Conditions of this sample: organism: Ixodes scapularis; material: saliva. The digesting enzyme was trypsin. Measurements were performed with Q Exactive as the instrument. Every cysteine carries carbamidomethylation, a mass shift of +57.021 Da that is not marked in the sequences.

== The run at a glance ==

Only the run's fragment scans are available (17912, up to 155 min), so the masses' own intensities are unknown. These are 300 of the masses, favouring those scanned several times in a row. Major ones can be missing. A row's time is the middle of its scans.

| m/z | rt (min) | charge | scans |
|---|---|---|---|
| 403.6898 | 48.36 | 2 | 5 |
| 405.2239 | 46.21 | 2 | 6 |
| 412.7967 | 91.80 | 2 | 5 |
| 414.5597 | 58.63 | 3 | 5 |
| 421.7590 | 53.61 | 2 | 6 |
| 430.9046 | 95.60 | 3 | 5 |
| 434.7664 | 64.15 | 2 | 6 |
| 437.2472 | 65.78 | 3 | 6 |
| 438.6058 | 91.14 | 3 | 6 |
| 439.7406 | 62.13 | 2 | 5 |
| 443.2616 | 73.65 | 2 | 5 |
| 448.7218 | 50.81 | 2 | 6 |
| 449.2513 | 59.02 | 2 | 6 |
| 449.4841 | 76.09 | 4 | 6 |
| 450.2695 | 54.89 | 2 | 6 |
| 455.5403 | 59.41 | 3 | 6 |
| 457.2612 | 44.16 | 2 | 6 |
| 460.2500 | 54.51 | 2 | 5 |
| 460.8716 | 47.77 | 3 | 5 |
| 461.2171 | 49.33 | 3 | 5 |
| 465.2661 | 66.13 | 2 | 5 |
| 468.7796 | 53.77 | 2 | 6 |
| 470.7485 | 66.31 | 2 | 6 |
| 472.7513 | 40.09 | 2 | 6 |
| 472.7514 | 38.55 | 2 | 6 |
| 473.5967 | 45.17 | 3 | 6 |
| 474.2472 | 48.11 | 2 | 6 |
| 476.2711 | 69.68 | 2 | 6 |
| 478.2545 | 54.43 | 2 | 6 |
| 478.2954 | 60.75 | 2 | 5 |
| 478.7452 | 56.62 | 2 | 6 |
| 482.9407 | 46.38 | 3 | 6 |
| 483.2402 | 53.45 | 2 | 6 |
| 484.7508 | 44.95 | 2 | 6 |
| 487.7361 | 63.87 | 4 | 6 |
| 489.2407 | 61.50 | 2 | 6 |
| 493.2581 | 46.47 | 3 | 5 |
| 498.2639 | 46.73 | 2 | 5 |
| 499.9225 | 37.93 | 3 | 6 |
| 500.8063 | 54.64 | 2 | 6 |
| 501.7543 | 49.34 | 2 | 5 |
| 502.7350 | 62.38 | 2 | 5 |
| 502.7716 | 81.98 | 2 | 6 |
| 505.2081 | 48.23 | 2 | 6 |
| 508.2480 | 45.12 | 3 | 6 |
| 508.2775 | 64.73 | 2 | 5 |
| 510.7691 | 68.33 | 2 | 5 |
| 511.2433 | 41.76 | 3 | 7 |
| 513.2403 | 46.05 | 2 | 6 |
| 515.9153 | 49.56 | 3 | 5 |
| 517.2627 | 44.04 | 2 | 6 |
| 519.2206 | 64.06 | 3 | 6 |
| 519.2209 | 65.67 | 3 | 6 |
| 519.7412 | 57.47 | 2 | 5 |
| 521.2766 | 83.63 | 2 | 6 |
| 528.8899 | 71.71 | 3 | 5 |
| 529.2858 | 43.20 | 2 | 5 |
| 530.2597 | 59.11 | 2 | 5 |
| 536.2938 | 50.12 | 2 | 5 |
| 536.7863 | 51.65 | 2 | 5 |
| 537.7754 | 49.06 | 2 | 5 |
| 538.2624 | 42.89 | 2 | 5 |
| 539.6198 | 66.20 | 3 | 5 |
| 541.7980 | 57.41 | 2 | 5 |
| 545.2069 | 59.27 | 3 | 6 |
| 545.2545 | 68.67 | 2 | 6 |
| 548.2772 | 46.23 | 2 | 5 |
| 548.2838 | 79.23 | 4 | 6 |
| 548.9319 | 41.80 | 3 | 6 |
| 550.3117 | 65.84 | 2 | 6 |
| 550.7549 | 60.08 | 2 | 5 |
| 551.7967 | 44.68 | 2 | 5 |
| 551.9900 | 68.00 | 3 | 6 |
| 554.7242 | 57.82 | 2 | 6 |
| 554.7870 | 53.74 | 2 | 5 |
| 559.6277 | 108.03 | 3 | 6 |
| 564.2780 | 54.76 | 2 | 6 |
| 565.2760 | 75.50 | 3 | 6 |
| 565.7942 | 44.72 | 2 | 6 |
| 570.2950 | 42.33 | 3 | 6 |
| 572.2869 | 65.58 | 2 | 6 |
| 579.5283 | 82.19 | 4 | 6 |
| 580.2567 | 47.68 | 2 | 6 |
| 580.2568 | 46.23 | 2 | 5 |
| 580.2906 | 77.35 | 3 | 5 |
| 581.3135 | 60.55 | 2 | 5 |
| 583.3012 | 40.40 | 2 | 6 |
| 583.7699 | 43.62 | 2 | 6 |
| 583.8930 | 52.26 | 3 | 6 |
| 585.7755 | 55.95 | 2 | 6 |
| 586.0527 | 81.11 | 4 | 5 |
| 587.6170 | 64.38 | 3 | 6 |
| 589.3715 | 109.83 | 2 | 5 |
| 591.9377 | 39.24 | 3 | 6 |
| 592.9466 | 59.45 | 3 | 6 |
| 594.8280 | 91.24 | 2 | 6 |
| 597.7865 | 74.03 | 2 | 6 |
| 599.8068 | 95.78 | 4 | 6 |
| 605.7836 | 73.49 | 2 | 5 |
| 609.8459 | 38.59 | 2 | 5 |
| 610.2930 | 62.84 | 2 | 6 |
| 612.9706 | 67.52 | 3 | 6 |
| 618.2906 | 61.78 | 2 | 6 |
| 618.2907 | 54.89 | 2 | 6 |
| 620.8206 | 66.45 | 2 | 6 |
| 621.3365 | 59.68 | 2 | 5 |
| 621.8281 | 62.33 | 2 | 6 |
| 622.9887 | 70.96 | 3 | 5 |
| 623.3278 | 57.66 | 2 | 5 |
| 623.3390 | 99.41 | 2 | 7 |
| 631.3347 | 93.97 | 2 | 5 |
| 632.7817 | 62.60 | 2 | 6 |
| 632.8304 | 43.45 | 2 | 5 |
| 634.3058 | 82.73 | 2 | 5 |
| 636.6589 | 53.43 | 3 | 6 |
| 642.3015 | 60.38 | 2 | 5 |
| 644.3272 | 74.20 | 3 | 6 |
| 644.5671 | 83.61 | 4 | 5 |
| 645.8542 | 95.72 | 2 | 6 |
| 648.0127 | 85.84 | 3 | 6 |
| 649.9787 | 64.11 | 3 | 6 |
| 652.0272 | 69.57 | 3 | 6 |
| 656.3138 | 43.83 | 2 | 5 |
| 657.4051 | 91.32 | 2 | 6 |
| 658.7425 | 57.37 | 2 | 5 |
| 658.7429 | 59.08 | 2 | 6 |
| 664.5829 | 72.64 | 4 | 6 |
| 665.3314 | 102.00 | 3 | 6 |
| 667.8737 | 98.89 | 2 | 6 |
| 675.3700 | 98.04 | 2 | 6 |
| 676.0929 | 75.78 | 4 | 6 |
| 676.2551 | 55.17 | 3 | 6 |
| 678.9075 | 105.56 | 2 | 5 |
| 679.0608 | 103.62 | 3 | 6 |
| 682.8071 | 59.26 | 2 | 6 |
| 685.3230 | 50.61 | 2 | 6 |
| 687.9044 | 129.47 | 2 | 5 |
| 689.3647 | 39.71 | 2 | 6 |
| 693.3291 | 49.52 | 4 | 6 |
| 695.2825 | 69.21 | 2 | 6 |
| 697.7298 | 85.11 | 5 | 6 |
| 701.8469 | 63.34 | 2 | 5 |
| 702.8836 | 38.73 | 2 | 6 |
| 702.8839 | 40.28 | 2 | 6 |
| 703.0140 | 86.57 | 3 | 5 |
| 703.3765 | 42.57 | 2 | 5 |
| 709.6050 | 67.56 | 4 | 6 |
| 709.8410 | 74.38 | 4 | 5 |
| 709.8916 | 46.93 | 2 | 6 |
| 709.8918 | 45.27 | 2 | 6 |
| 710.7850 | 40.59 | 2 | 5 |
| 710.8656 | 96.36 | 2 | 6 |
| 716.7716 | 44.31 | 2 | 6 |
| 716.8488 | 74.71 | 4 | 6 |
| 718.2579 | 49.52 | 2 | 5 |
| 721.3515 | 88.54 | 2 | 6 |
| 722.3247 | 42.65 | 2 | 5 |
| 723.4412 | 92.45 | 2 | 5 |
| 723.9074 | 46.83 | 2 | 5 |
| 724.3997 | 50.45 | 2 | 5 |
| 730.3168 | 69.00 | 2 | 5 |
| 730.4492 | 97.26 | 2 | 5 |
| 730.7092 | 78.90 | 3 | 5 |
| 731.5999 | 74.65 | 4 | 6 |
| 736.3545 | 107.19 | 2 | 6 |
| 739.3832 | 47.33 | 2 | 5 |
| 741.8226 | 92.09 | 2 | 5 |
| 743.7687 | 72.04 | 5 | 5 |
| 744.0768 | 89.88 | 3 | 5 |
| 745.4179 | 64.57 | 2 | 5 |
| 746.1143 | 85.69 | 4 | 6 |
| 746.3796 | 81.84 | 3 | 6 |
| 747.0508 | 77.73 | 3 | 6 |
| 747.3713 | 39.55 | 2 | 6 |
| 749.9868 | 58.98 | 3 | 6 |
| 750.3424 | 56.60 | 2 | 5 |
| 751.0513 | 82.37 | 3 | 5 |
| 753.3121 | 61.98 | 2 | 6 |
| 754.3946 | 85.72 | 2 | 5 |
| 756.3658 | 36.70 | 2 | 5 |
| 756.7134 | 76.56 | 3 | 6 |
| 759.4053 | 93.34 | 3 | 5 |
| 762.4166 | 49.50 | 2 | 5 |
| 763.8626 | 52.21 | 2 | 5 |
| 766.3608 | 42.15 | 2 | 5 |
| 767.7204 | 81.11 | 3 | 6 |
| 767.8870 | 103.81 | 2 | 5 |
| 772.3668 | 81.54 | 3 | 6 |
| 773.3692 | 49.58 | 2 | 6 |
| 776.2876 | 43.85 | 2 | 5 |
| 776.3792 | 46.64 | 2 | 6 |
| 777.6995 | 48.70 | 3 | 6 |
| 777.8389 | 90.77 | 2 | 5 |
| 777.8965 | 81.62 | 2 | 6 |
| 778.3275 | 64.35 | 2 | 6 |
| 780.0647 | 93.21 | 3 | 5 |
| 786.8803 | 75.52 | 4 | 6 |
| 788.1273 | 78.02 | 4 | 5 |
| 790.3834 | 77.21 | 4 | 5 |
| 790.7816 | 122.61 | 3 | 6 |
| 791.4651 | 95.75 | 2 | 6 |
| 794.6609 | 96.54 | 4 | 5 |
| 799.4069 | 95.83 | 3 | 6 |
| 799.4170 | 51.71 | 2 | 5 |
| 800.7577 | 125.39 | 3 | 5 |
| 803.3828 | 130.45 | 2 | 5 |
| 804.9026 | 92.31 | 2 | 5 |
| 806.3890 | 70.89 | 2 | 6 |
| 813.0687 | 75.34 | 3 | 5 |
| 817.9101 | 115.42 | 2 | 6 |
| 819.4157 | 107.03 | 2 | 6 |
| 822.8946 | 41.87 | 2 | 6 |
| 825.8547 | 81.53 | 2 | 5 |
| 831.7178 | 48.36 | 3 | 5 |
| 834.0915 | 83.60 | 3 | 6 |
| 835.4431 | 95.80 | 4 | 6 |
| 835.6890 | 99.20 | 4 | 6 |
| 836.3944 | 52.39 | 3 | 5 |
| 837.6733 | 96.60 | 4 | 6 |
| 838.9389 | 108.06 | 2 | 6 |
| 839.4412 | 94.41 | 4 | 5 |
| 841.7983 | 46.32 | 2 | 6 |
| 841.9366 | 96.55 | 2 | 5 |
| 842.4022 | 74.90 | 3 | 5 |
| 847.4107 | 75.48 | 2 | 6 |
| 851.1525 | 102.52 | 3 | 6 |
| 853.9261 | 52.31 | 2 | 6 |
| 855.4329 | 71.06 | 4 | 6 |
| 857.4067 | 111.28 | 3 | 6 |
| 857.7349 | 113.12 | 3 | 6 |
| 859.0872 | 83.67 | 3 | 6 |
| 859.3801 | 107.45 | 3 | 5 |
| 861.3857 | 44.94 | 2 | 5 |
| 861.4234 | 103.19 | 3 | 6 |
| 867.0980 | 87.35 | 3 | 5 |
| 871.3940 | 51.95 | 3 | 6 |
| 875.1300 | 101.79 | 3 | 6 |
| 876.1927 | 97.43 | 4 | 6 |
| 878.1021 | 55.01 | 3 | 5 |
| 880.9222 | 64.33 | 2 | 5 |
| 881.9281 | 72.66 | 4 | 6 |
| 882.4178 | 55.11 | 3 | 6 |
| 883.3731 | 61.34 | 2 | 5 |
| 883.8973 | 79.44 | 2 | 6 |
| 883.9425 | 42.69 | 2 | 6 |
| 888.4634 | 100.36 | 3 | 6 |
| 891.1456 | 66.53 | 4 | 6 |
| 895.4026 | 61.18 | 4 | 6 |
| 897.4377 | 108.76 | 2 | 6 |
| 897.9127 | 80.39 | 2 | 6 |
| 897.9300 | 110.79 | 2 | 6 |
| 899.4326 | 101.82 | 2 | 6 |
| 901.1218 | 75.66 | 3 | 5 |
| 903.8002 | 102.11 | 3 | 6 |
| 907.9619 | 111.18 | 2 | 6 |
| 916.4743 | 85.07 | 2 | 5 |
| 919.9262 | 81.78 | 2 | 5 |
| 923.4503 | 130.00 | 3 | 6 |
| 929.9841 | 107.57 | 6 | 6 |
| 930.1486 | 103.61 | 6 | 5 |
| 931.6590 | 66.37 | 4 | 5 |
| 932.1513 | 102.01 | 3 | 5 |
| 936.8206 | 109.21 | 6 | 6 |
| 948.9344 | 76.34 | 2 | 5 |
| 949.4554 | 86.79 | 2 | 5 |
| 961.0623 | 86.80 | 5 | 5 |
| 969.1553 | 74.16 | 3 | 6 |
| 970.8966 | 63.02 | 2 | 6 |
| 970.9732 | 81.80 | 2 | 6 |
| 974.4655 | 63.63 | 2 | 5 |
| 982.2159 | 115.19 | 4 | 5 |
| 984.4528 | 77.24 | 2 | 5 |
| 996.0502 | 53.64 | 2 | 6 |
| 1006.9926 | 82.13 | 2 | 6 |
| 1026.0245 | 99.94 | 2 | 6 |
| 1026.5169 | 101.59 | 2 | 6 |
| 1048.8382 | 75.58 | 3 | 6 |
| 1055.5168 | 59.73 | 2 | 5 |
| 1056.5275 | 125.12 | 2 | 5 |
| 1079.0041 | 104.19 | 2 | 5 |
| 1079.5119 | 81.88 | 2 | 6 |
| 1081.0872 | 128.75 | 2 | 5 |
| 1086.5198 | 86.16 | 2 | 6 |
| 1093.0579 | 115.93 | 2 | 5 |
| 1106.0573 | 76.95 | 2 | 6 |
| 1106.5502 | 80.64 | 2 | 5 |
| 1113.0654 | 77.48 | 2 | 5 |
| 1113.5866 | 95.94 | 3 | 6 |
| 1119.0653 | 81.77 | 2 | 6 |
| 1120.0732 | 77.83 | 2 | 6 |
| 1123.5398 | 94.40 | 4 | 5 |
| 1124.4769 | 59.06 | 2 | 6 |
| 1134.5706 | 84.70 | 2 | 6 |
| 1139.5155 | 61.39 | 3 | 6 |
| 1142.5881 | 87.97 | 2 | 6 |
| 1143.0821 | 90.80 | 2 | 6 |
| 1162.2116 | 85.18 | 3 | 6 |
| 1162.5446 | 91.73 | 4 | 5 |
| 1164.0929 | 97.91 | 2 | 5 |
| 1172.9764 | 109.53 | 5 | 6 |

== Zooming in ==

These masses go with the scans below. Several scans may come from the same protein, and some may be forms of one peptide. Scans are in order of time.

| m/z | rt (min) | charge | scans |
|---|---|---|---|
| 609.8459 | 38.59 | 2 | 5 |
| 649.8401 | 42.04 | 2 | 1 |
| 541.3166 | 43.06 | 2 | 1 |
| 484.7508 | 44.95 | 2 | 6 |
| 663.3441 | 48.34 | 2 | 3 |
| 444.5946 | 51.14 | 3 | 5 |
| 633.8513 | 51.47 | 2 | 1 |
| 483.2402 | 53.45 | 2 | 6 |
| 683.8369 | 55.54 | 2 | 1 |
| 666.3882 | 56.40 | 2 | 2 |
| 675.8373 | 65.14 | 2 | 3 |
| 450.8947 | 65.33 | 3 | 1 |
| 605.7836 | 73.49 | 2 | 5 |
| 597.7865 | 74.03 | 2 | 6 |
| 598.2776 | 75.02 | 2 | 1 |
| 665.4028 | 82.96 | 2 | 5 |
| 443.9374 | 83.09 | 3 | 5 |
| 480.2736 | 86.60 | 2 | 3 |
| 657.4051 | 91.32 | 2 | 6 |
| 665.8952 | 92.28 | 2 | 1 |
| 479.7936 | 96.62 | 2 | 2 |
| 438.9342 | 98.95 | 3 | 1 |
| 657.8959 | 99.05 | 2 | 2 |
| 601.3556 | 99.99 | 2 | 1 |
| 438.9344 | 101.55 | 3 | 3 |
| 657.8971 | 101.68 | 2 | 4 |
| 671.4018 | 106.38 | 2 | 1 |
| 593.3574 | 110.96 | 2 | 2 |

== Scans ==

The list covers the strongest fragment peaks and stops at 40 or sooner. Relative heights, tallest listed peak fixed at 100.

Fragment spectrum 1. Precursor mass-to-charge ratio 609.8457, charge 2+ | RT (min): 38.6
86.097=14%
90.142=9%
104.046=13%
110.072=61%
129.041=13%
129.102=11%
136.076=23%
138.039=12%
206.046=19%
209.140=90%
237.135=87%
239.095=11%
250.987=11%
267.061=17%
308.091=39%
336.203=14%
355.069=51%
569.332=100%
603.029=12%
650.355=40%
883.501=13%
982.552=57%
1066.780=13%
Leading candidate: HVVSQVPPVEK
Confidence: medium, 65%
Peak identities: [(569.332, "y5"), (209.140, "a2"), (237.135, "b2"), (110.072, "H immonium"), (982.552, "y9"), (650.355, "b6"), (336.203, "b3"), (883.501, "y8"), (129.102, "y1-18")]

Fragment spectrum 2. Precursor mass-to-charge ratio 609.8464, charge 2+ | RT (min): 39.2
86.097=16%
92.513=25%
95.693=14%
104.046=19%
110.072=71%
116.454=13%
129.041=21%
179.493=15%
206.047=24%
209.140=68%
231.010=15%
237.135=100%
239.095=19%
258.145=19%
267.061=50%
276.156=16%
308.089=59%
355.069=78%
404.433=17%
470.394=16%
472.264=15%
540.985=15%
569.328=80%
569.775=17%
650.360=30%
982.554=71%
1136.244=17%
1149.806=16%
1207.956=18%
Leading candidate: HVVSQVPPVEK
Confidence: low, 50%
Peak identities: [(237.135, "b2"), (569.328, "y5"), (110.072, "H immonium"), (982.554, "y9"), (209.140, "a2"), (650.360, "b6"), (258.145, "y2-18"), (276.156, "y2"), (472.264, "b9^2")]

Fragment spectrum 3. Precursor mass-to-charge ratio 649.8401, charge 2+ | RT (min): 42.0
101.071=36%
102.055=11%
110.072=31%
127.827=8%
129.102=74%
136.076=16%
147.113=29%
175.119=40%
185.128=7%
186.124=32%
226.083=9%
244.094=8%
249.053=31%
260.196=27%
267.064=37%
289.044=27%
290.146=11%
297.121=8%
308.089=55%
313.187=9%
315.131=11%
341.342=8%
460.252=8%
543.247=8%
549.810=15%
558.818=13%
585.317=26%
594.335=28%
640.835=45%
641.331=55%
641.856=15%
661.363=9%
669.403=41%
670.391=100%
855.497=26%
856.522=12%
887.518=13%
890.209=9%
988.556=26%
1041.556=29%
Leading candidate: ENAEGKPLGIN(+0.98)R
Confidence: high, 99%
Peak identities: [(670.391, "y6"), (641.331, "parent-17^2"), (640.835, "parent-18^2"), (175.119, "y1"), (855.497, "y8"), (585.317, "y11^2"), (102.055, "a1"), (315.131, "b3"), (290.146, "y2"), (226.083, "b2-18"), (297.121, "b3-18"), (460.252, "y4"), (244.094, "b2")]

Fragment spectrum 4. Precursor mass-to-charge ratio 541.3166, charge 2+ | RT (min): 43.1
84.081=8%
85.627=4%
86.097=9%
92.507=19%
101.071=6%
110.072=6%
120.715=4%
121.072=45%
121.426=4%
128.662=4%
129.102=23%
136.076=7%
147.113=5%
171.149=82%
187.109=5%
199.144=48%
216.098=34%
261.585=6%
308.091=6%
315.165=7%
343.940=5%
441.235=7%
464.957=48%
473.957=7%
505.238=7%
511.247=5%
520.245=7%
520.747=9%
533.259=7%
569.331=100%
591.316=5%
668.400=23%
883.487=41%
Leading candidate: VVSQVPPVEK
Confidence: medium, 80%
Peak identities: [(569.331, "y5"), (171.149, "a2"), (199.144, "b2"), (883.487, "y8"), (216.098, "internal-SQ"), (668.400, "y6"), (129.102, "y1-18"), (84.081, "K-17 immonium"), (315.165, "internal-VSQ"), (101.071, "Q immonium"), (147.113, "y1"), (187.109, "internal-VS")]

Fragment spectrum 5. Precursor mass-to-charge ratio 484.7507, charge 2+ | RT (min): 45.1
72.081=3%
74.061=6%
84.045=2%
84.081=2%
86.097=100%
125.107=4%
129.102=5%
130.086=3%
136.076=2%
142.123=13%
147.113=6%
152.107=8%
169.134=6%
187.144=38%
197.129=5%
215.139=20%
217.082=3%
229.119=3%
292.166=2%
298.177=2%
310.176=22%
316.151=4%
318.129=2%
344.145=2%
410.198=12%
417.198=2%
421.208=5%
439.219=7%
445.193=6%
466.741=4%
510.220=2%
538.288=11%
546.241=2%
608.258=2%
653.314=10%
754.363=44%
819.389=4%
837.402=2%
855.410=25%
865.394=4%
Leading candidate: LTTDVEYK
Confidence: high, 99%
Peak identities: [(86.097, "L/I immonium"), (754.363, "y6"), (187.144, "a2"), (855.410, "y7"), (310.176, "y2"), (215.139, "b2"), (538.288, "y4"), (653.314, "y5"), (439.219, "y3"), (147.113, "y1"), (445.193, "internal-TDVE"), (74.061, "T immonium"), (197.129, "b2-18"), (421.208, "y3-18"), (129.102, "y1-18"), (316.151, "internal-TDV"), (72.081, "V immonium"), (217.082, "internal-TD"), (130.086, "y1-17"), (229.119, "internal-VE"), (417.198, "internal-TTDV"), (136.076, "Y immonium"), (292.166, "y2-18"), (344.145, "internal-DVE"), (298.177, "b3-18"), (84.081, "K-17 immonium"), (84.045, "E-18 immonium"), (837.402, "y7-18"), (318.129, "internal-TTD")]

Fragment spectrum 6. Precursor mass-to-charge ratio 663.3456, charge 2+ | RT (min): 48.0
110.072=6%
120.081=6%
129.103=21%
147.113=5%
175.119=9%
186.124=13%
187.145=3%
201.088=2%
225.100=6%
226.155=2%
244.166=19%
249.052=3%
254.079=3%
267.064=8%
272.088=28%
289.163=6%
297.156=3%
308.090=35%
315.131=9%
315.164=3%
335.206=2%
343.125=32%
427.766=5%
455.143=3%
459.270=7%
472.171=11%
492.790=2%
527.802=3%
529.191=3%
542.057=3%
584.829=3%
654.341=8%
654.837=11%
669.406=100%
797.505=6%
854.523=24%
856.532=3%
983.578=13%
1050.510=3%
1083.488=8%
Leading candidate: (+27.99)-ENAEGKPLGINR
Confidence: fairly high, 90%
Peak identities: [(669.406, "y6"), (343.125, "b3"), (272.088, "b2"), (854.523, "y8"), (983.578, "y9"), (186.124, "internal-GK"), (472.171, "b4"), (654.837, "parent-17^2"), (315.131, "a3"), (175.119, "y1"), (654.341, "parent-18^2"), (459.270, "y4"), (797.505, "y7"), (289.163, "y2"), (427.766, "y8^2"), (529.191, "b5"), (254.079, "b2-18"), (527.802, "y10^2"), (584.829, "y11^2"), (455.143, "b4-17"), (201.088, "internal-AE"), (335.206, "y6^2"), (226.155, "internal-KP")]

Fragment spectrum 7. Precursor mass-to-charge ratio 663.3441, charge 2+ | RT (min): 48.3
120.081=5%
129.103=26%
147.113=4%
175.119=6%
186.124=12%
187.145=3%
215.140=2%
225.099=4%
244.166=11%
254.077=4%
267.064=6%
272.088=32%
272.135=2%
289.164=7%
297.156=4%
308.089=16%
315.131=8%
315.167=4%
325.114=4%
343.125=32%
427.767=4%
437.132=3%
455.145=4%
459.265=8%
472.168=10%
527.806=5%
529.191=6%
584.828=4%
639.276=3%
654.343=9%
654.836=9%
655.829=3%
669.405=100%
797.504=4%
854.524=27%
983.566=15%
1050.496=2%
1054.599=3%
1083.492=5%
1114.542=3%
The same precursor as scan 6 and at about the same time. Recurring here: that scan's y4, y6, y7, y8, y8^2, y9, y10^2 and y11^2.
Leading candidate: (+27.99)-ENAEGKPLGINR
Confidence: fairly high, 90%
Peak identities: [(669.405, "y6"), (343.125, "b3"), (272.088, "b2"), (854.524, "y8"), (983.566, "y9"), (186.124, "internal-GK"), (472.168, "b4"), (654.836, "parent-17^2"), (654.343, "parent-18^2"), (459.265, "y4"), (315.131, "a3"), (289.164, "y2"), (175.119, "y1"), (529.191, "b5"), (527.806, "y10^2"), (584.828, "y11^2"), (315.167, "internal-EGK"), (797.504, "y7"), (325.114, "b3-18"), (254.077, "b2-18"), (427.767, "y8^2"), (297.156, "internal-EGK-18"), (455.145, "b4-17"), (639.276, "b6-18"), (1054.599, "y10"), (272.135, "y2-17")]

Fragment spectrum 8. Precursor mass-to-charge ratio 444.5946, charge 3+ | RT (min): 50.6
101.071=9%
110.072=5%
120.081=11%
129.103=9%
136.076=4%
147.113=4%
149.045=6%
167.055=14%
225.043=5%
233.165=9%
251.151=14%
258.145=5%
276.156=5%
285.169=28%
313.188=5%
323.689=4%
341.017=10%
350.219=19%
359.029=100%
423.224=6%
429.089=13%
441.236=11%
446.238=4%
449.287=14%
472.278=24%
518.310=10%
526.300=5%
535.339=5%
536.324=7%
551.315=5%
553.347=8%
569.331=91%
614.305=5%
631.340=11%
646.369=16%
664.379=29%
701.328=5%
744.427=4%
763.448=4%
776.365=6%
Leading candidate: LHVVSQVPPVEK
Confidence: high, 99%
Peak identities: [(569.331, "y5"), (664.379, "b6"), (285.169, "y5^2"), (472.278, "y4"), (350.219, "b3"), (646.369, "b6-18"), (251.151, "b2"), (449.287, "b4"), (518.310, "b5-18"), (101.071, "Q immonium"), (129.103, "y1-18"), (536.324, "b5"), (423.224, "internal-PPVE"), (276.156, "y2"), (110.072, "H immonium"), (258.145, "y2-18"), (551.315, "y5-18"), (763.448, "b7"), (147.113, "y1"), (323.689, "b6-18^2")]

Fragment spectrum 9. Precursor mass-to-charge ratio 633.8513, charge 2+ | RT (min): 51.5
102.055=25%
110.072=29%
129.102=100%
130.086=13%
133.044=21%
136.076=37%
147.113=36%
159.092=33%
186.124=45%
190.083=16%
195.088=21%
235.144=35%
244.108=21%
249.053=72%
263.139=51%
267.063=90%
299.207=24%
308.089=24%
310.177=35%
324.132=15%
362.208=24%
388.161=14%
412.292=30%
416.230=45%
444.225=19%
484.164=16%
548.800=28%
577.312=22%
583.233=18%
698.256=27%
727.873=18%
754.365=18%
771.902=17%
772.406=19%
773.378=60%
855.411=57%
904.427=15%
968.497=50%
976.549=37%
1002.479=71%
Compared with scan 5, the neutral mass is about 298.20 Da heavier. The peaks in common include scan 5's y1, y2, y6 and y7.
Leading candidate: LGKLTTDVEYK
Confidence: high, 99%
Peak identities: [(129.102, "y1-18"), (855.411, "y7"), (968.497, "y8"), (136.076, "Y immonium"), (147.113, "y1"), (310.177, "y2"), (412.292, "b4"), (548.800, "y9^2"), (102.055, "E immonium"), (299.207, "b3"), (577.312, "y10^2"), (754.365, "y6"), (130.086, "y1-17")]
Probable second peptide in the scan: GHECVDCEAQETHPFVATSQVK (4+), giving b2 195.088, b3 324.132, b4 484.164, b5 583.233, b6 698.256, y9 976.549

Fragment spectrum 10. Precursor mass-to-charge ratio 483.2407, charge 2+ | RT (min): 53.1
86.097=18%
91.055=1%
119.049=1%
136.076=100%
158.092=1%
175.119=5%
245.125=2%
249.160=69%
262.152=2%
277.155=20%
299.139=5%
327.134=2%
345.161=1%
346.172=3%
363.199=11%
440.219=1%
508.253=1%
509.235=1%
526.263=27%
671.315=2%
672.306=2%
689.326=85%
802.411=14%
Leading candidate: YLYYTSR
Confidence: high, 99%
Peak identities: [(136.076, "Y immonium"), (689.326, "y5"), (249.160, "a2"), (526.263, "y4"), (277.155, "b2"), (86.097, "L/I immonium"), (802.411, "y6"), (363.199, "y3"), (175.119, "y1"), (299.139, "internal-YY-28"), (346.172, "y3-17"), (327.134, "internal-YY"), (672.306, "y5-17"), (245.125, "y2-17"), (671.315, "y5-18"), (262.152, "y2"), (440.219, "b3"), (509.235, "y4-17"), (158.092, "y1-17"), (508.253, "y4-18")]

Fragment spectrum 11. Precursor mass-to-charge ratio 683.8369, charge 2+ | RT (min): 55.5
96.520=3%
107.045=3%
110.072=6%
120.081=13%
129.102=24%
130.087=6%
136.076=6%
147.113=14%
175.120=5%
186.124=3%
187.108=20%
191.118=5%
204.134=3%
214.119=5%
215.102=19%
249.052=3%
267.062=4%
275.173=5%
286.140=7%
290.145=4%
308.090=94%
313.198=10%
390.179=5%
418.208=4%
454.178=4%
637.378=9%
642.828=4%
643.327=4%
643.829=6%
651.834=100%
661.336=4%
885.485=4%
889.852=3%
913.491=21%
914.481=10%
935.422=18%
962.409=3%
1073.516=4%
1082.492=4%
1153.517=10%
Leading candidate: RGVPLNFECM(+15.99)K
Confidence: high, 99%
Peak identities: [(651.834, "parent-64^2"), (129.102, "y1-18"), (913.491, "b8"), (147.113, "y1"), (120.081, "F immonium"), (313.198, "b3"), (637.378, "b6"), (130.087, "y1-17"), (390.179, "y3-64"), (1073.516, "b9"), (454.178, "y3")]
Probable second peptide in the scan: DVAFGCNETVAGK (2+), giving y2 204.134, b2 215.102, y3 275.173, b3 286.140, y9 935.422, y10 1082.492

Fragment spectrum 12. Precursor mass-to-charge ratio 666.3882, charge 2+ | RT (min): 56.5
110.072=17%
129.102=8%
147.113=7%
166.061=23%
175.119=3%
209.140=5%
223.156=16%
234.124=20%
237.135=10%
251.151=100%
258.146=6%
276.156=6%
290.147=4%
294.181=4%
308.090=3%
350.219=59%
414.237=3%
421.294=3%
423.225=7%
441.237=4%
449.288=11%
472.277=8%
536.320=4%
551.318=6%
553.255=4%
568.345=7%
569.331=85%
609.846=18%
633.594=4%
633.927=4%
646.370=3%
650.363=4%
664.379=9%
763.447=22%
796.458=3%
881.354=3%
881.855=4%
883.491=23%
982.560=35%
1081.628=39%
The same neutral mass as scan 8, at another charge, but 6 min later. The peaks in common include that scan's b4, b5, b6, b7, y1, y2, y4 and y5.
Leading candidate: LHVVSQVPPVEK
Confidence: high, 99%
Peak identities: [(251.151, "b2"), (569.331, "y5"), (350.219, "b3"), (1081.628, "y10"), (982.560, "y9"), (883.491, "y8"), (763.447, "b7"), (609.846, "y11^2"), (110.072, "H immonium"), (223.156, "a2"), (449.288, "b4"), (237.135, "internal-HV"), (664.379, "b6"), (472.277, "y4"), (129.102, "y1-18"), (147.113, "y1"), (423.225, "internal-PPVE"), (276.156, "y2"), (258.146, "y2-18"), (551.318, "y5-18"), (209.140, "internal-HV-28"), (294.181, "internal-VPP"), (536.320, "b5"), (646.370, "b6-18"), (796.458, "y7"), (414.237, "internal-VVSQ"), (421.294, "a4")]

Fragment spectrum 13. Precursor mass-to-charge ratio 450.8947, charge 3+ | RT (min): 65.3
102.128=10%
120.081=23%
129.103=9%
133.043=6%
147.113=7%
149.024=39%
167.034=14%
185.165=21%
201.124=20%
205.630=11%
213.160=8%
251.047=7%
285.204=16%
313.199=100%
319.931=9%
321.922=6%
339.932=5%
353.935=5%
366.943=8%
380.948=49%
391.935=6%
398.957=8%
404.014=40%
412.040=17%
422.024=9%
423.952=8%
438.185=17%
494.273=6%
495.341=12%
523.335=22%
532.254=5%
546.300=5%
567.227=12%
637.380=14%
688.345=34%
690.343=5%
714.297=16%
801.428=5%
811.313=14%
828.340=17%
Compared with scan 11, the neutral mass is about 16.00 Da lighter. Recurring here: that scan's b3, b6 and y1. Moved by the same mass: that scan's y3 to 438.185.
Leading candidate: RGVPLNFECMK
Confidence: high, 99%
Peak identities: [(313.199, "b3"), (120.081, "F immonium"), (523.335, "b5"), (438.185, "y3"), (828.340, "y6"), (714.297, "y5"), (285.204, "a3"), (811.313, "y6-17"), (637.380, "b6"), (495.341, "a5"), (567.227, "y4"), (205.630, "b4^2"), (129.103, "y1-18"), (147.113, "y1"), (133.043, "C(cam) immonium")]

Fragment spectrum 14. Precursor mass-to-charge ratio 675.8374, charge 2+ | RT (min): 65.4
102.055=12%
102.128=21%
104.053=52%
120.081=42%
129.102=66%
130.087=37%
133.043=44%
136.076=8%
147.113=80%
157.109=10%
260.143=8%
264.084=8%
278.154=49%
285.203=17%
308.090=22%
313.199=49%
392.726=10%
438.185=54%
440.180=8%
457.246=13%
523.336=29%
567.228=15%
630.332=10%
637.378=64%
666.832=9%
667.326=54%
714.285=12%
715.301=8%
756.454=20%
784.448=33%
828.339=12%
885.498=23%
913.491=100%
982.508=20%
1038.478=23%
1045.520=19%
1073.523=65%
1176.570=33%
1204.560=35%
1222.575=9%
The same neutral mass as scan 13, at another charge and at about the same time. Shared peaks include scan 13's b3, b5, b6, y1, y3, y4 and y6.
Leading candidate: RGVPLNFECMK
Confidence: high, 99%
Peak identities: [(913.491, "b8"), (147.113, "y1"), (129.102, "y1-18"), (1073.523, "b9"), (637.378, "b6"), (667.326, "parent-17^2"), (438.185, "y3"), (104.053, "M immonium"), (313.199, "b3"), (278.154, "y2"), (133.043, "C(cam) immonium"), (120.081, "F immonium"), (130.087, "y1-17"), (1204.560, "b10"), (784.448, "b7"), (1176.570, "a10"), (523.336, "b5"), (885.498, "a8"), (1038.478, "y8"), (756.454, "a7"), (1045.520, "a9"), (285.203, "a3"), (567.228, "y4"), (457.246, "b8^2"), (102.055, "E immonium"), (828.339, "y6"), (392.726, "b7^2"), (666.832, "parent-18^2"), (260.143, "y2-18")]

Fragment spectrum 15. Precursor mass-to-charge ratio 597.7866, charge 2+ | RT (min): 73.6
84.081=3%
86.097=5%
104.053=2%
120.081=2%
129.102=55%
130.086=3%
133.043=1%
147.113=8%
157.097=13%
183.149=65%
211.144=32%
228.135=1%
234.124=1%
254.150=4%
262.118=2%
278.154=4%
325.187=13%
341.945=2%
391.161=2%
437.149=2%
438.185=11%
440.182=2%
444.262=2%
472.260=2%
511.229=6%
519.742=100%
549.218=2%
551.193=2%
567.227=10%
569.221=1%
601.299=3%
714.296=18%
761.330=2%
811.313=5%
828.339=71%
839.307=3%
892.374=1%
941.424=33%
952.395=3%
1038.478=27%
Against scan 14, this peptide measures about 156.10 Da lighter. The peaks in common include scan 14's y1, y2, y3, y4, y6 and y8. Shifted by that mass: that scan's b3 to 157.097 (b2 here).
Leading candidate: GVPLNFECMK
Confidence: high, 99%
Peak identities: [(519.742, "y8^2"), (828.339, "y6"), (183.149, "internal-PL-28"), (129.102, "a2"), (941.424, "y7"), (211.144, "internal-PL"), (1038.478, "y8"), (714.296, "y5"), (157.097, "b2"), (325.187, "internal-PLN"), (438.185, "y3"), (567.227, "y4"), (147.113, "y1"), (511.229, "y8-17^2"), (811.313, "y6-17"), (86.097, "L/I immonium"), (254.150, "b3"), (278.154, "y2"), (130.086, "y1-17"), (601.299, "internal-PLNFE"), (84.081, "K-17 immonium"), (761.330, "internal-PLNFEC"), (104.053, "M immonium"), (551.193, "internal-NFEC"), (391.161, "internal-NFE"), (472.260, "internal-PLNF"), (437.149, "internal-FEC"), (262.118, "internal-NF"), (549.218, "y4-18"), (120.081, "F immonium"), (133.043, "C(cam) immonium"), (228.135, "internal-LN"), (234.124, "internal-NF-28")]

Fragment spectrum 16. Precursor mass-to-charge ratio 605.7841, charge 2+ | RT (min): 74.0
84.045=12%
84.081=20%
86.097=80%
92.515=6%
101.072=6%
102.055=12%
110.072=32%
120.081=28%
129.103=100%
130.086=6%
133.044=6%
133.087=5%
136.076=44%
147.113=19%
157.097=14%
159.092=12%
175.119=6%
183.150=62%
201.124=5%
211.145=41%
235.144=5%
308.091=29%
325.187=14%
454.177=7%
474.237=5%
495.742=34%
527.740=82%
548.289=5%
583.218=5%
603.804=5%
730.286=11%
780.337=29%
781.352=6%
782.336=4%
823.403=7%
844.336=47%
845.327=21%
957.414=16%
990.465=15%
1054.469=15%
Relative to scan 15, the neutral mass is about 15.99 Da heavier. The peaks in common include scan 15's b2 and y1. Moved by the same mass: that scan's y3 to 454.177, y4 to 583.218, y5 to 730.286, y6 to 844.336, y7 to 957.414.
Leading candidate: GVPLNFECM(+15.99)K
Confidence: high, 99%
Peak identities: [(129.103, "a2"), (527.740, "y8^2"), (86.097, "L/I immonium"), (183.150, "internal-PL-28"), (844.336, "y6"), (211.145, "internal-PL"), (495.742, "y8-64^2"), (780.337, "y6-64"), (120.081, "F immonium"), (84.081, "K-17 immonium"), (147.113, "y1"), (957.414, "y7"), (990.465, "y8-64"), (1054.469, "y8"), (325.187, "internal-PLN"), (157.097, "b2"), (102.055, "E immonium"), (84.045, "E-18 immonium"), (730.286, "y5"), (454.177, "y3"), (130.086, "y1-17"), (133.044, "C(cam) immonium"), (583.218, "y4")]

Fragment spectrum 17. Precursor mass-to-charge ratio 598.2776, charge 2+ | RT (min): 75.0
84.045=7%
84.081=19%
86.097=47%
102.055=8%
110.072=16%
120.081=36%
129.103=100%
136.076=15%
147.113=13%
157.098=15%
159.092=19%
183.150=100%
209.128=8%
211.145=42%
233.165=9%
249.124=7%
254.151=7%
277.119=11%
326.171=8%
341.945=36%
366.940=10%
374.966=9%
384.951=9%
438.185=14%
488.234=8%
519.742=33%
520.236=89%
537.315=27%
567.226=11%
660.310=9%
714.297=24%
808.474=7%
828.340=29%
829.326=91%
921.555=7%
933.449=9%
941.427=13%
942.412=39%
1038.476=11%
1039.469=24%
Compared with scan 15, this peptide measures about 0.98 Da heavier. The peaks in common include that scan's b2, b3, y1, y3, y4 and y5. Shifted by that mass, divided by the ion's charge: that scan's y6 to 829.326, y7 to 942.412, y8 to 1039.469, y8^2 to 520.236.
Leading candidate: GVPLN(+0.98)FECMK
Confidence: high, 98%
Peak identities: [(183.150, "internal-PL-28"), (129.103, "a2"), (829.326, "y6"), (520.236, "y8^2"), (86.097, "L/I immonium"), (211.145, "internal-PL"), (942.412, "y7"), (120.081, "F immonium"), (714.297, "y5"), (1039.469, "y8"), (84.081, "K-17 immonium"), (157.098, "b2"), (438.185, "y3"), (147.113, "y1"), (567.226, "y4"), (277.119, "internal-FE"), (326.171, "internal-PLN(+0.98)"), (102.055, "E immonium"), (84.045, "E-18 immonium"), (254.151, "b3"), (249.124, "internal-FE-28")]

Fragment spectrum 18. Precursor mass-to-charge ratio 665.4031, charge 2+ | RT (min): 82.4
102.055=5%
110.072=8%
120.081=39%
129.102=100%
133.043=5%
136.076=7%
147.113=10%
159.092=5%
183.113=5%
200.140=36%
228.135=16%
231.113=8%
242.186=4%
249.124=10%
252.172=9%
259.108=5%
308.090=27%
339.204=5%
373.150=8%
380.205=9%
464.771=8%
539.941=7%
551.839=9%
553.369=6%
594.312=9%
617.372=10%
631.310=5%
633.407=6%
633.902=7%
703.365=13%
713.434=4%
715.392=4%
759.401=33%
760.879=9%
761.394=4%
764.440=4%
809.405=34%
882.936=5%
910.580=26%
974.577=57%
Leading candidate: NLKPLFPM(+15.99)LLK
Confidence: high, 99%
Peak identities: [(129.102, "y1-18"), (974.577, "y8"), (120.081, "F immonium"), (200.140, "a2"), (910.580, "y8-64"), (228.135, "b2"), (147.113, "y1"), (617.372, "y5"), (551.839, "y9^2"), (553.369, "y5-64"), (633.407, "parent-64^2"), (339.204, "b3-17"), (764.440, "y6"), (242.186, "y2-18"), (713.434, "b6")]

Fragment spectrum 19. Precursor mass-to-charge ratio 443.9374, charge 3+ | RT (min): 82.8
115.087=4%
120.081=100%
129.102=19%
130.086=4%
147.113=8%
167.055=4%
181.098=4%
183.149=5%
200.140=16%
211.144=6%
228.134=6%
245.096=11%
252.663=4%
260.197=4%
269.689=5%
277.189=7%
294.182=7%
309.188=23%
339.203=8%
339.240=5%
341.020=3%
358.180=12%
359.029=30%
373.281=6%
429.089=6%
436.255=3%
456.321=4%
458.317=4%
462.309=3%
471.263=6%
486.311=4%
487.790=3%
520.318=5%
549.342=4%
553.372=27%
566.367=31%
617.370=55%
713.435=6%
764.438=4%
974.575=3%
The same neutral mass as scan 18, in a different charge state and at about the same time. The peaks in common include scan 18's b2, b6, y1, y5, y6 and y8.
Leading candidate: NLKPLFPM(+15.99)LLK
Confidence: high, 99%
Peak identities: [(120.081, "F immonium"), (617.370, "y5"), (566.367, "b5"), (553.372, "y5-64"), (309.188, "y5^2"), (129.102, "y1-18"), (200.140, "a2"), (358.180, "internal-PM(+15.99)L"), (245.096, "internal-PM(+15.99)"), (339.203, "b3-17"), (147.113, "y1"), (277.189, "y5-64^2"), (713.435, "b6"), (228.134, "b2"), (471.263, "internal-PM(+15.99)LL"), (373.281, "y3"), (211.144, "internal-PL"), (339.240, "internal-LKP"), (520.318, "y4"), (183.149, "internal-PL-28"), (486.311, "internal-KPLF"), (130.086, "y1-17"), (549.342, "b5-17"), (260.197, "y2"), (764.438, "y6"), (456.321, "y4-64"), (974.575, "y8"), (436.255, "b4-17"), (487.790, "y8^2")]

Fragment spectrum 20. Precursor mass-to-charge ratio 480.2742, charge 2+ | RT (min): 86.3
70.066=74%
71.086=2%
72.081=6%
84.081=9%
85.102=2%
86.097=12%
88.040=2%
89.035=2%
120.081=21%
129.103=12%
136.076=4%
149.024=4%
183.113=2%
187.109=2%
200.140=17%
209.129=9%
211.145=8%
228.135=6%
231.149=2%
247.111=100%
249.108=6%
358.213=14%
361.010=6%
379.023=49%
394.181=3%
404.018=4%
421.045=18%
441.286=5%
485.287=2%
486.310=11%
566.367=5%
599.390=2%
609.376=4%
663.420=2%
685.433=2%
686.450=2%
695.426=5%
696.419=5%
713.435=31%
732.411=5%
Leading candidate: NLKPLFPM
Confidence: very low, 30%
Peak identities: [(247.111, "y2"), (70.066, "P immonium"), (713.435, "b6"), (120.081, "F immonium"), (200.140, "a2"), (358.213, "internal-PLF"), (86.097, "L/I immonium"), (486.310, "internal-KPLF"), (84.081, "K-17 immonium"), (211.145, "internal-PL"), (228.135, "b2"), (732.411, "y6"), (566.367, "b5"), (695.426, "b6-18"), (394.181, "y3")]

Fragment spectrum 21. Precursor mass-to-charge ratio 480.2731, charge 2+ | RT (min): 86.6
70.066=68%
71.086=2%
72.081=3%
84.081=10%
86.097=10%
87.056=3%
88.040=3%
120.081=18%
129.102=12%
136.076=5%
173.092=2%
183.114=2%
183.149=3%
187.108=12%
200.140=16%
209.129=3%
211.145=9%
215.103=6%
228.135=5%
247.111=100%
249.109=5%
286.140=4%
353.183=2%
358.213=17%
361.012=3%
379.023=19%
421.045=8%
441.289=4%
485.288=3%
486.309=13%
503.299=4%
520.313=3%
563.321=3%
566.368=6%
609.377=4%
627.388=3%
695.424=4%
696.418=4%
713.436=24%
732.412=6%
Leading candidate: NLKPLFPM
Confidence: very low, 30%
Peak identities: [(247.111, "y2"), (70.066, "P immonium"), (713.436, "b6"), (120.081, "F immonium"), (358.213, "internal-PLF"), (200.140, "a2"), (486.309, "internal-KPLF"), (86.097, "L/I immonium"), (84.081, "K-17 immonium"), (211.145, "internal-PL"), (732.412, "y6"), (566.368, "b5"), (228.135, "b2"), (695.424, "b6-18"), (183.149, "internal-PL-28"), (87.056, "a1")]

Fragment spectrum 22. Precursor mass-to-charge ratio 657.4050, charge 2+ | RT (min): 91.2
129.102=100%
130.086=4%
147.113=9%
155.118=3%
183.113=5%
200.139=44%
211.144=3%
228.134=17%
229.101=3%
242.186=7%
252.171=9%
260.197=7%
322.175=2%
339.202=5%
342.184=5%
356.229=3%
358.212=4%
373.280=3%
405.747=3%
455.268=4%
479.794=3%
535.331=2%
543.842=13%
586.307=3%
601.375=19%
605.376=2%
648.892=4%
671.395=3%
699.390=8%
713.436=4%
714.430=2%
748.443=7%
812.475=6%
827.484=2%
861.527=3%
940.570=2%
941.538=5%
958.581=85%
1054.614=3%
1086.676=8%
Against scan 19, the neutral mass is about 15.99 Da lighter. Recurring here: scan 19's b2, b6, y1, y2 and y3. Moved by the same mass, divided by the ion's charge: that scan's y5 to 601.375, y6 to 748.443, y8 to 958.581, y8^2 to 479.794.
Leading candidate: NLKPLFPMLLK
Confidence: high, 99%
Peak identities: [(129.102, "y1-18"), (958.581, "y8"), (200.139, "a2"), (601.375, "y5"), (228.134, "b2"), (543.842, "y9^2"), (147.113, "y1"), (1086.676, "y9"), (699.390, "internal-PLFPML"), (260.197, "y2"), (748.443, "y6"), (242.186, "y2-18"), (339.202, "b3-17"), (342.184, "internal-PML"), (713.436, "b6"), (455.268, "internal-PLFP"), (648.892, "parent-17^2"), (358.212, "internal-PLF"), (130.086, "y1-17"), (479.794, "y8^2"), (1054.614, "b9"), (861.527, "y7"), (586.307, "internal-PLFPM"), (211.144, "internal-PL"), (405.747, "b7^2"), (356.229, "b3"), (373.280, "y3"), (229.101, "internal-PM"), (535.331, "y9-17^2")]

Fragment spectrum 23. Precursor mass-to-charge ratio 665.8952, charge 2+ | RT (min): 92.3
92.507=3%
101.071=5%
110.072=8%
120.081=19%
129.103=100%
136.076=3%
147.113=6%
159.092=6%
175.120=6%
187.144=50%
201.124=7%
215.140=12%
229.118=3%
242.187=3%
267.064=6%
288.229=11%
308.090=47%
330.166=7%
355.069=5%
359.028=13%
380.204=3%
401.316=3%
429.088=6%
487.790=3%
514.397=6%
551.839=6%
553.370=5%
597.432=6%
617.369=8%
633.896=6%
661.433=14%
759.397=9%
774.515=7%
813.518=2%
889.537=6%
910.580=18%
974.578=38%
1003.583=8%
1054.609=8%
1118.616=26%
Against scan 18, this peptide measures about 0.98 Da heavier. The peaks in common include that scan's y1, y5, y8 and y9^2. Shifted by that mass: that scan's b2 to 229.118.
Leading candidate: N(+0.98)LKPLFPM(+15.99)LLK
Confidence: low, 55%
Peak identities: [(129.103, "y1-18"), (974.578, "y8"), (120.081, "F immonium"), (910.580, "y8-64"), (617.369, "y5"), (201.124, "a2"), (147.113, "y1"), (551.839, "y9^2"), (633.896, "parent-64^2"), (553.370, "y5-64"), (242.187, "y2-18"), (487.790, "y8^2"), (229.118, "b2")]

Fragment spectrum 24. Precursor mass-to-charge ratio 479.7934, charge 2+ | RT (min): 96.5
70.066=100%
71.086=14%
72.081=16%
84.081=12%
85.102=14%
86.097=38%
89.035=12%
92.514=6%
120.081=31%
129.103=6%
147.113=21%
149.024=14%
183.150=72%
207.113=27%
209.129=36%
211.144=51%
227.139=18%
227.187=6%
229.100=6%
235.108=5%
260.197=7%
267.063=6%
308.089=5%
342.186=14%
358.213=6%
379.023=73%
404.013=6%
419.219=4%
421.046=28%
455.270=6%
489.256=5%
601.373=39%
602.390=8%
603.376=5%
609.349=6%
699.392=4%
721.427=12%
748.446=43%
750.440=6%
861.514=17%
Against scan 22, the neutral mass is about 355.22 Da lighter. Shared peaks include that scan's y1, y2, y5, y6 and y7. Moved by the same mass: scan 22's b6 to 358.213 (b3 here), b9 to 699.392 (b6 here).
Leading candidate: PLFPMLLK
Confidence: high, 99%
Peak identities: [(70.066, "P immonium"), (183.150, "a2"), (211.144, "b2"), (748.446, "y6"), (601.373, "y5"), (86.097, "L/I immonium"), (120.081, "F immonium"), (147.113, "y1"), (861.514, "y7"), (342.186, "internal-PML"), (84.081, "K-17 immonium"), (260.197, "y2"), (455.270, "b4"), (129.103, "y1-18"), (229.100, "internal-PM"), (358.213, "b3"), (489.256, "internal-LFPM"), (699.392, "b6")]

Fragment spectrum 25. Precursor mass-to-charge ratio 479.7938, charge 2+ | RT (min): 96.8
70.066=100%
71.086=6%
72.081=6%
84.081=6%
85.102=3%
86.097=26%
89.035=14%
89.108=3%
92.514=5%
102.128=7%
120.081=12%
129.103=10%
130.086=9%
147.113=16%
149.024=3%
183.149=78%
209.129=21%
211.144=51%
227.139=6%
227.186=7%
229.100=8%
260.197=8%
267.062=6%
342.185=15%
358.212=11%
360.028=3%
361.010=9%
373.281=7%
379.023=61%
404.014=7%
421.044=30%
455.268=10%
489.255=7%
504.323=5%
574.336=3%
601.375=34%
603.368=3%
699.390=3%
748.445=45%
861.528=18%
The same precursor as scan 24 and at about the same time. The peaks in common include that scan's b3, b4, b6, y1, y2, y5, y6 and y7.
Leading candidate: PLFPMLLK
Confidence: high, 99%
Peak identities: [(70.066, "P immonium"), (183.149, "a2"), (211.144, "b2"), (748.445, "y6"), (601.375, "y5"), (86.097, "L/I immonium"), (861.528, "y7"), (147.113, "y1"), (342.185, "internal-PML"), (120.081, "F immonium"), (358.212, "b3"), (129.103, "y1-18"), (455.268, "b4"), (130.086, "y1-17"), (260.197, "y2"), (229.100, "internal-PM"), (373.281, "y3"), (489.255, "internal-LFPM"), (84.081, "K-17 immonium"), (504.323, "y4"), (699.390, "b6")]

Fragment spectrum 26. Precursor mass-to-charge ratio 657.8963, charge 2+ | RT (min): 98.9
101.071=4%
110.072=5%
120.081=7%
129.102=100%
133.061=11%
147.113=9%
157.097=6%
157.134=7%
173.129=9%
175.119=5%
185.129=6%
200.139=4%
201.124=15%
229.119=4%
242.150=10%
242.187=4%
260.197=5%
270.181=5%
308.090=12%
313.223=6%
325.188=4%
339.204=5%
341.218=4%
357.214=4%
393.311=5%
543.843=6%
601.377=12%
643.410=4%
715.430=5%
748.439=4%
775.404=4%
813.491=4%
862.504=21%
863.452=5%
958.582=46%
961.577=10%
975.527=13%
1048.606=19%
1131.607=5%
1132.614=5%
Compared with scan 22, this peptide measures about 0.98 Da heavier. The peaks in common include scan 22's y1, y2, y5, y6, y8 and y9^2. Shifted by that mass: scan 22's b2 to 229.119, b3 to 357.214.
Leading candidate: N(+0.98)LKPLFPMLLK
Confidence: high, 98%
Peak identities: [(129.102, "y1-18"), (958.582, "y8"), (201.124, "a2"), (601.377, "y5"), (147.113, "y1"), (120.081, "F immonium"), (543.843, "y9^2"), (339.204, "b3-18"), (260.197, "y2"), (357.214, "b3"), (748.439, "y6"), (242.187, "y2-18"), (229.119, "b2")]

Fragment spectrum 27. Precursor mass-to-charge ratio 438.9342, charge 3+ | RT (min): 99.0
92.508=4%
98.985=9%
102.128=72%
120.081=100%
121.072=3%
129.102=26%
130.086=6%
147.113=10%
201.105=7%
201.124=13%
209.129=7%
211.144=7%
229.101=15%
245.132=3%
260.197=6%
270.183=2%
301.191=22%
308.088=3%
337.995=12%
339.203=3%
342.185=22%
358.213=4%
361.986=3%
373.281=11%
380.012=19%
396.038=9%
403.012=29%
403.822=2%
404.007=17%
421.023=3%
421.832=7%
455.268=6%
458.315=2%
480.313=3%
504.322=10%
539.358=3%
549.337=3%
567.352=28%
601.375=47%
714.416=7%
The same neutral mass as scan 26, at another charge and at about the same time. Recurring here: that scan's y1, y2 and y5.
Leading candidate: N(+0.98)LKPLFPMLLK
Confidence: high, 98%
Peak identities: [(120.081, "F immonium"), (601.375, "y5"), (567.352, "b5"), (129.102, "y1-18"), (342.185, "internal-PML"), (301.191, "y5^2"), (229.101, "internal-PM"), (201.124, "a2"), (373.281, "y3"), (147.113, "y1"), (504.322, "y4"), (211.144, "internal-PL"), (201.105, "internal-PM-28"), (714.416, "b6"), (455.268, "internal-PLFP"), (130.086, "y1-17"), (260.197, "y2"), (358.213, "internal-PLF"), (245.132, "internal-ML"), (539.358, "a5"), (549.337, "b5-18"), (339.203, "b3-18")]

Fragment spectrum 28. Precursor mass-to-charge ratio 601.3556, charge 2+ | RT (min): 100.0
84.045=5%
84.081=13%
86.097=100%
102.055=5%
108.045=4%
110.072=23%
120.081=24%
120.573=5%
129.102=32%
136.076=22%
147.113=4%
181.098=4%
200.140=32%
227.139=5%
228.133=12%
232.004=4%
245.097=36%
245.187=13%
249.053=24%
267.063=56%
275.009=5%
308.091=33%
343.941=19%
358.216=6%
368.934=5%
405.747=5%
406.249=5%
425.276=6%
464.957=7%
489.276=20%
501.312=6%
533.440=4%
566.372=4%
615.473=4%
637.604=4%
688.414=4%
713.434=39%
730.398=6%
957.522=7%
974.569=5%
Compared with scan 19, this peptide measures about 128.09 Da lighter. The peaks in common include that scan's b2, b5 and b6. Moved by the same mass: that scan's y3 to 245.187 (y2 here), y5 to 489.276 (y4 here).
Leading candidate: NLKPLFPM(+15.99)LL
Confidence: high, 98%
Peak identities: [(86.097, "L/I immonium"), (713.434, "b6"), (245.097, "internal-PM(+15.99)"), (200.140, "a2"), (120.081, "F immonium"), (489.276, "y4"), (245.187, "y2"), (84.081, "K-17 immonium"), (228.133, "b2"), (957.522, "b8"), (425.276, "y4-64"), (974.569, "y8"), (405.747, "b7^2"), (566.372, "b5")]

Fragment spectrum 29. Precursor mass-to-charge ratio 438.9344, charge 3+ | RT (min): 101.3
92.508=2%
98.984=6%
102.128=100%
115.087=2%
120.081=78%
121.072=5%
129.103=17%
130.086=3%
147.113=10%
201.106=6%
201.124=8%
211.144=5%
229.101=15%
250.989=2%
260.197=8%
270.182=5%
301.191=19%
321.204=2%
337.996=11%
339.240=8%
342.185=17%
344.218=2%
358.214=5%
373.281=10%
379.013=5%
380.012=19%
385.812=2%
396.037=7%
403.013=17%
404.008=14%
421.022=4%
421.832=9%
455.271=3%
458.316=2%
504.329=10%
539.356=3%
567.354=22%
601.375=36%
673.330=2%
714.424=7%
Same precursor as scan 27, but 2 min later. Recurring here: that scan's b5, b6, y1, y2, y3, y5 and y5^2.
Leading candidate: N(+0.98)LKPLFPMLLK
Confidence: fairly high, 95%
Peak identities: [(120.081, "F immonium"), (601.375, "y5"), (567.354, "b5"), (301.191, "y5^2"), (129.103, "y1-18"), (342.185, "internal-PML"), (229.101, "internal-PM"), (373.281, "y3"), (147.113, "y1"), (260.197, "y2"), (201.124, "a2"), (339.240, "internal-LKP"), (714.424, "b6"), (201.106, "internal-PM-28"), (211.144, "internal-PL"), (358.214, "internal-PLF"), (130.086, "y1-17"), (539.356, "a5"), (455.271, "internal-PMLL")]

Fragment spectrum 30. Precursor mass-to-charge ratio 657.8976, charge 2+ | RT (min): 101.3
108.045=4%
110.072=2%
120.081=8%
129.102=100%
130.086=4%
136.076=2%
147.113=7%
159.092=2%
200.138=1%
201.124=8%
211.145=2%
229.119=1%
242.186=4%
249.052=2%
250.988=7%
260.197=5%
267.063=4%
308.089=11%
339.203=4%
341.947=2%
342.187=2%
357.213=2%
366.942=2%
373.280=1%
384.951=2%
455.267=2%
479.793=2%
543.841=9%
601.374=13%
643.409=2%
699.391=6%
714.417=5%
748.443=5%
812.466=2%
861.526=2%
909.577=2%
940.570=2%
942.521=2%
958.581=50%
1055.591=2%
Same neutral mass as scan 27, in a different charge state, but 2 min later. Shared peaks include that scan's b6, y1, y2, y3 and y5.
Leading candidate: N(+0.98)LKPLFPMLLK
Confidence: high, 99%
Peak identities: [(129.102, "y1-18"), (958.581, "y8"), (601.374, "y5"), (543.841, "y9^2"), (120.081, "F immonium"), (201.124, "a2"), (147.113, "y1"), (699.391, "internal-PLFPML"), (748.443, "y6"), (714.417, "b6"), (260.197, "y2"), (242.186, "y2-18"), (339.203, "b3-18"), (130.086, "y1-17"), (479.793, "y8^2"), (211.145, "internal-PL"), (861.526, "y7"), (455.267, "internal-PLFP"), (357.213, "b3"), (342.187, "internal-PML"), (1055.591, "b9"), (942.521, "b8"), (373.280, "y3"), (229.119, "b2")]

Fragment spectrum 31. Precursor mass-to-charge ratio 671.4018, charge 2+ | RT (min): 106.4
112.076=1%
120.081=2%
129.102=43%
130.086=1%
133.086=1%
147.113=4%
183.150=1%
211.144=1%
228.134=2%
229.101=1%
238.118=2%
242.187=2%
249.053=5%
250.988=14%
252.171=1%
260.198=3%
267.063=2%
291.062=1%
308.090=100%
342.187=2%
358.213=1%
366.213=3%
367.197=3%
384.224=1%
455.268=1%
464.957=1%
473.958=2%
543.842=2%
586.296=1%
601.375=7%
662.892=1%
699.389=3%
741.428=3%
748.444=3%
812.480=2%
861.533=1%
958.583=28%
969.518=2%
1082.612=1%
Relative to scan 22, the neutral mass is about 27.99 Da heavier. The peaks in common include scan 22's y1, y2, y5, y6, y7, y8 and y9^2. Moved by the same mass: that scan's b3 to 384.224, b6 to 741.428, b9 to 1082.612.
Leading candidate: (+27.99)-NLKPLFPMLLK
Confidence: medium, 80%
Peak identities: [(129.102, "y1-18"), (958.583, "y8"), (601.375, "y5"), (147.113, "y1"), (366.213, "b3-18"), (699.389, "internal-PLFPML"), (260.198, "y2"), (367.197, "b3-17"), (748.444, "y6"), (741.428, "b6"), (238.118, "b2-18"), (120.081, "F immonium"), (228.134, "a2"), (969.518, "b8"), (342.187, "internal-PML"), (242.187, "y2-18"), (543.842, "y9^2"), (358.213, "internal-PLF"), (130.086, "y1-17"), (455.268, "internal-PLFP"), (662.892, "parent-17^2"), (1082.612, "b9"), (384.224, "b3"), (861.533, "y7")]

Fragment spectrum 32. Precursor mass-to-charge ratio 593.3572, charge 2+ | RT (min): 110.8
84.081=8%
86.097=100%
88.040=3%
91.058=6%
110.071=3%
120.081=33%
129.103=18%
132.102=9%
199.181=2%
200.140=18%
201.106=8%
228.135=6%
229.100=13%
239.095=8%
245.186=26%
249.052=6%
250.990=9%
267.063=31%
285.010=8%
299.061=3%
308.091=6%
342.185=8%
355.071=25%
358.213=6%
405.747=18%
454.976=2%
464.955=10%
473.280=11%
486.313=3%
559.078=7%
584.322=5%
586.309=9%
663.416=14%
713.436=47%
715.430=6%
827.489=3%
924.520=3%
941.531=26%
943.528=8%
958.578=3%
Relative to scan 28, the neutral mass is about 16.00 Da lighter. Shared peaks include scan 28's b2, b6, b7^2 and y2. Shifted by that mass: scan 28's b8 to 941.531, y4 to 473.280, y8 to 958.578.
Leading candidate: NLKPLFPMLL
Confidence: high, 98%
Peak identities: [(86.097, "L/I immonium"), (713.436, "b6"), (120.081, "F immonium"), (941.531, "b8"), (245.186, "y2"), (405.747, "b7^2"), (200.140, "a2"), (229.100, "internal-PM"), (473.280, "y4"), (132.102, "y1"), (586.309, "internal-PLFPM"), (84.081, "K-17 immonium"), (201.106, "internal-PM-28"), (342.185, "internal-PML"), (358.213, "internal-PLF"), (228.135, "b2"), (958.578, "y8")]

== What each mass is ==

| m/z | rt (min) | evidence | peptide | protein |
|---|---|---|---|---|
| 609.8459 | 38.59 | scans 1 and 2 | HVVSQVPPVEK (uncertain) | Putative vitellogenin-2 (A0A4D5RG15), if the peptide is right |
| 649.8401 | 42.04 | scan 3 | ENAEGKPLGIN(+0.98)R | Putative vitellogenin-2 (A0A4D5RG15) |
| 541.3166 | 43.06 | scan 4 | VVSQVPPVEK (uncertain) | Putative vitellogenin-2 (A0A4D5RG15), if the peptide is right |
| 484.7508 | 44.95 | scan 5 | LTTDVEYK | Putative vitellogenin-2 (A0A4D5RG15) |
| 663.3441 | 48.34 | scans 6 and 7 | (+27.99)-ENAEGKPLGINR | Putative vitellogenin-2 (A0A4D5RG15) |
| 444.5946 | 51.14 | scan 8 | LHVVSQVPPVEK | Putative vitellogenin-2 (A0A4D5RG15) |
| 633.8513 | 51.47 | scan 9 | LGKLTTDVEYK | Putative vitellogenin-2 (A0A4D5RG15) |
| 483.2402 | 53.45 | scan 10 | YLYYTSR | Putative vitellogenin-2 (A0A4D5RG15) |
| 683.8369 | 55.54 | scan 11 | RGVPLNFECM(+15.99)K | Putative vitellogenin-2 (A0A4D5RG15) |
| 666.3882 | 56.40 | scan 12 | LHVVSQVPPVEK | Putative vitellogenin-2 (A0A4D5RG15) |
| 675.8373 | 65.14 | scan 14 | RGVPLNFECMK | Putative vitellogenin-2 (A0A4D5RG15) |
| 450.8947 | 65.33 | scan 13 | RGVPLNFECMK | Putative vitellogenin-2 (A0A4D5RG15) |
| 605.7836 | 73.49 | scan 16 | GVPLNFECM(+15.99)K | Putative vitellogenin-2 (A0A4D5RG15) |
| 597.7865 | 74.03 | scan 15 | GVPLNFECMK | Putative vitellogenin-2 (A0A4D5RG15) |
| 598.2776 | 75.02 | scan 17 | GVPLN(+0.98)FECMK | Putative vitellogenin-2 (A0A4D5RG15) |
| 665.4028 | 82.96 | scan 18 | NLKPLFPM(+15.99)LLK | Putative vitellogenin-2 (A0A4D5RG15) |
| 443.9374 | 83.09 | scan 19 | NLKPLFPM(+15.99)LLK | Putative vitellogenin-2 (A0A4D5RG15) |
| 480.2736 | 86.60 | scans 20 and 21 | NLKPLFPM (only a guess) | Putative vitellogenin-2 (A0A4D5RG15), if the peptide is right |
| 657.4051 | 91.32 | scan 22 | NLKPLFPMLLK | Putative vitellogenin-2 (A0A4D5RG15) |
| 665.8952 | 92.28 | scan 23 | N(+0.98)LKPLFPM(+15.99)LLK (uncertain) | Putative vitellogenin-2 (A0A4D5RG15), if the peptide is right |
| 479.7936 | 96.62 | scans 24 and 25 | PLFPMLLK | Putative vitellogenin-2 (A0A4D5RG15) |
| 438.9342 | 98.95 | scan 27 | N(+0.98)LKPLFPMLLK | Putative vitellogenin-2 (A0A4D5RG15) |
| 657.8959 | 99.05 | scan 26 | N(+0.98)LKPLFPMLLK | Putative vitellogenin-2 (A0A4D5RG15) |
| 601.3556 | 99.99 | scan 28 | NLKPLFPM(+15.99)LL | Putative vitellogenin-2 (A0A4D5RG15) |
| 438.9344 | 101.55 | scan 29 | N(+0.98)LKPLFPMLLK | Putative vitellogenin-2 (A0A4D5RG15) |
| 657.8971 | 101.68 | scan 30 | N(+0.98)LKPLFPMLLK | Putative vitellogenin-2 (A0A4D5RG15) |
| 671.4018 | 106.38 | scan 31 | (+27.99)-NLKPLFPMLLK (uncertain) | Putative vitellogenin-2 (A0A4D5RG15), if the peptide is right |
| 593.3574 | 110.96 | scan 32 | NLKPLFPMLL | Putative vitellogenin-2 (A0A4D5RG15) |

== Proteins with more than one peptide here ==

- Scans 3, 5, 6, 7, 8, 9, 10, 11, 12, 13, 14, 15, 16, 17, 18, 19, 22, 24, 25, 26, 27, 28, 29, 30 and 32: 10 peptides of Putative vitellogenin-2 (A0A4D5RG15). These scans cover residues 1199-1210, 1229-1268 and 1294-1305 of its 1537 residues. Scans 1, 2, 4, 20, 21, 23 and 31 may belong here too.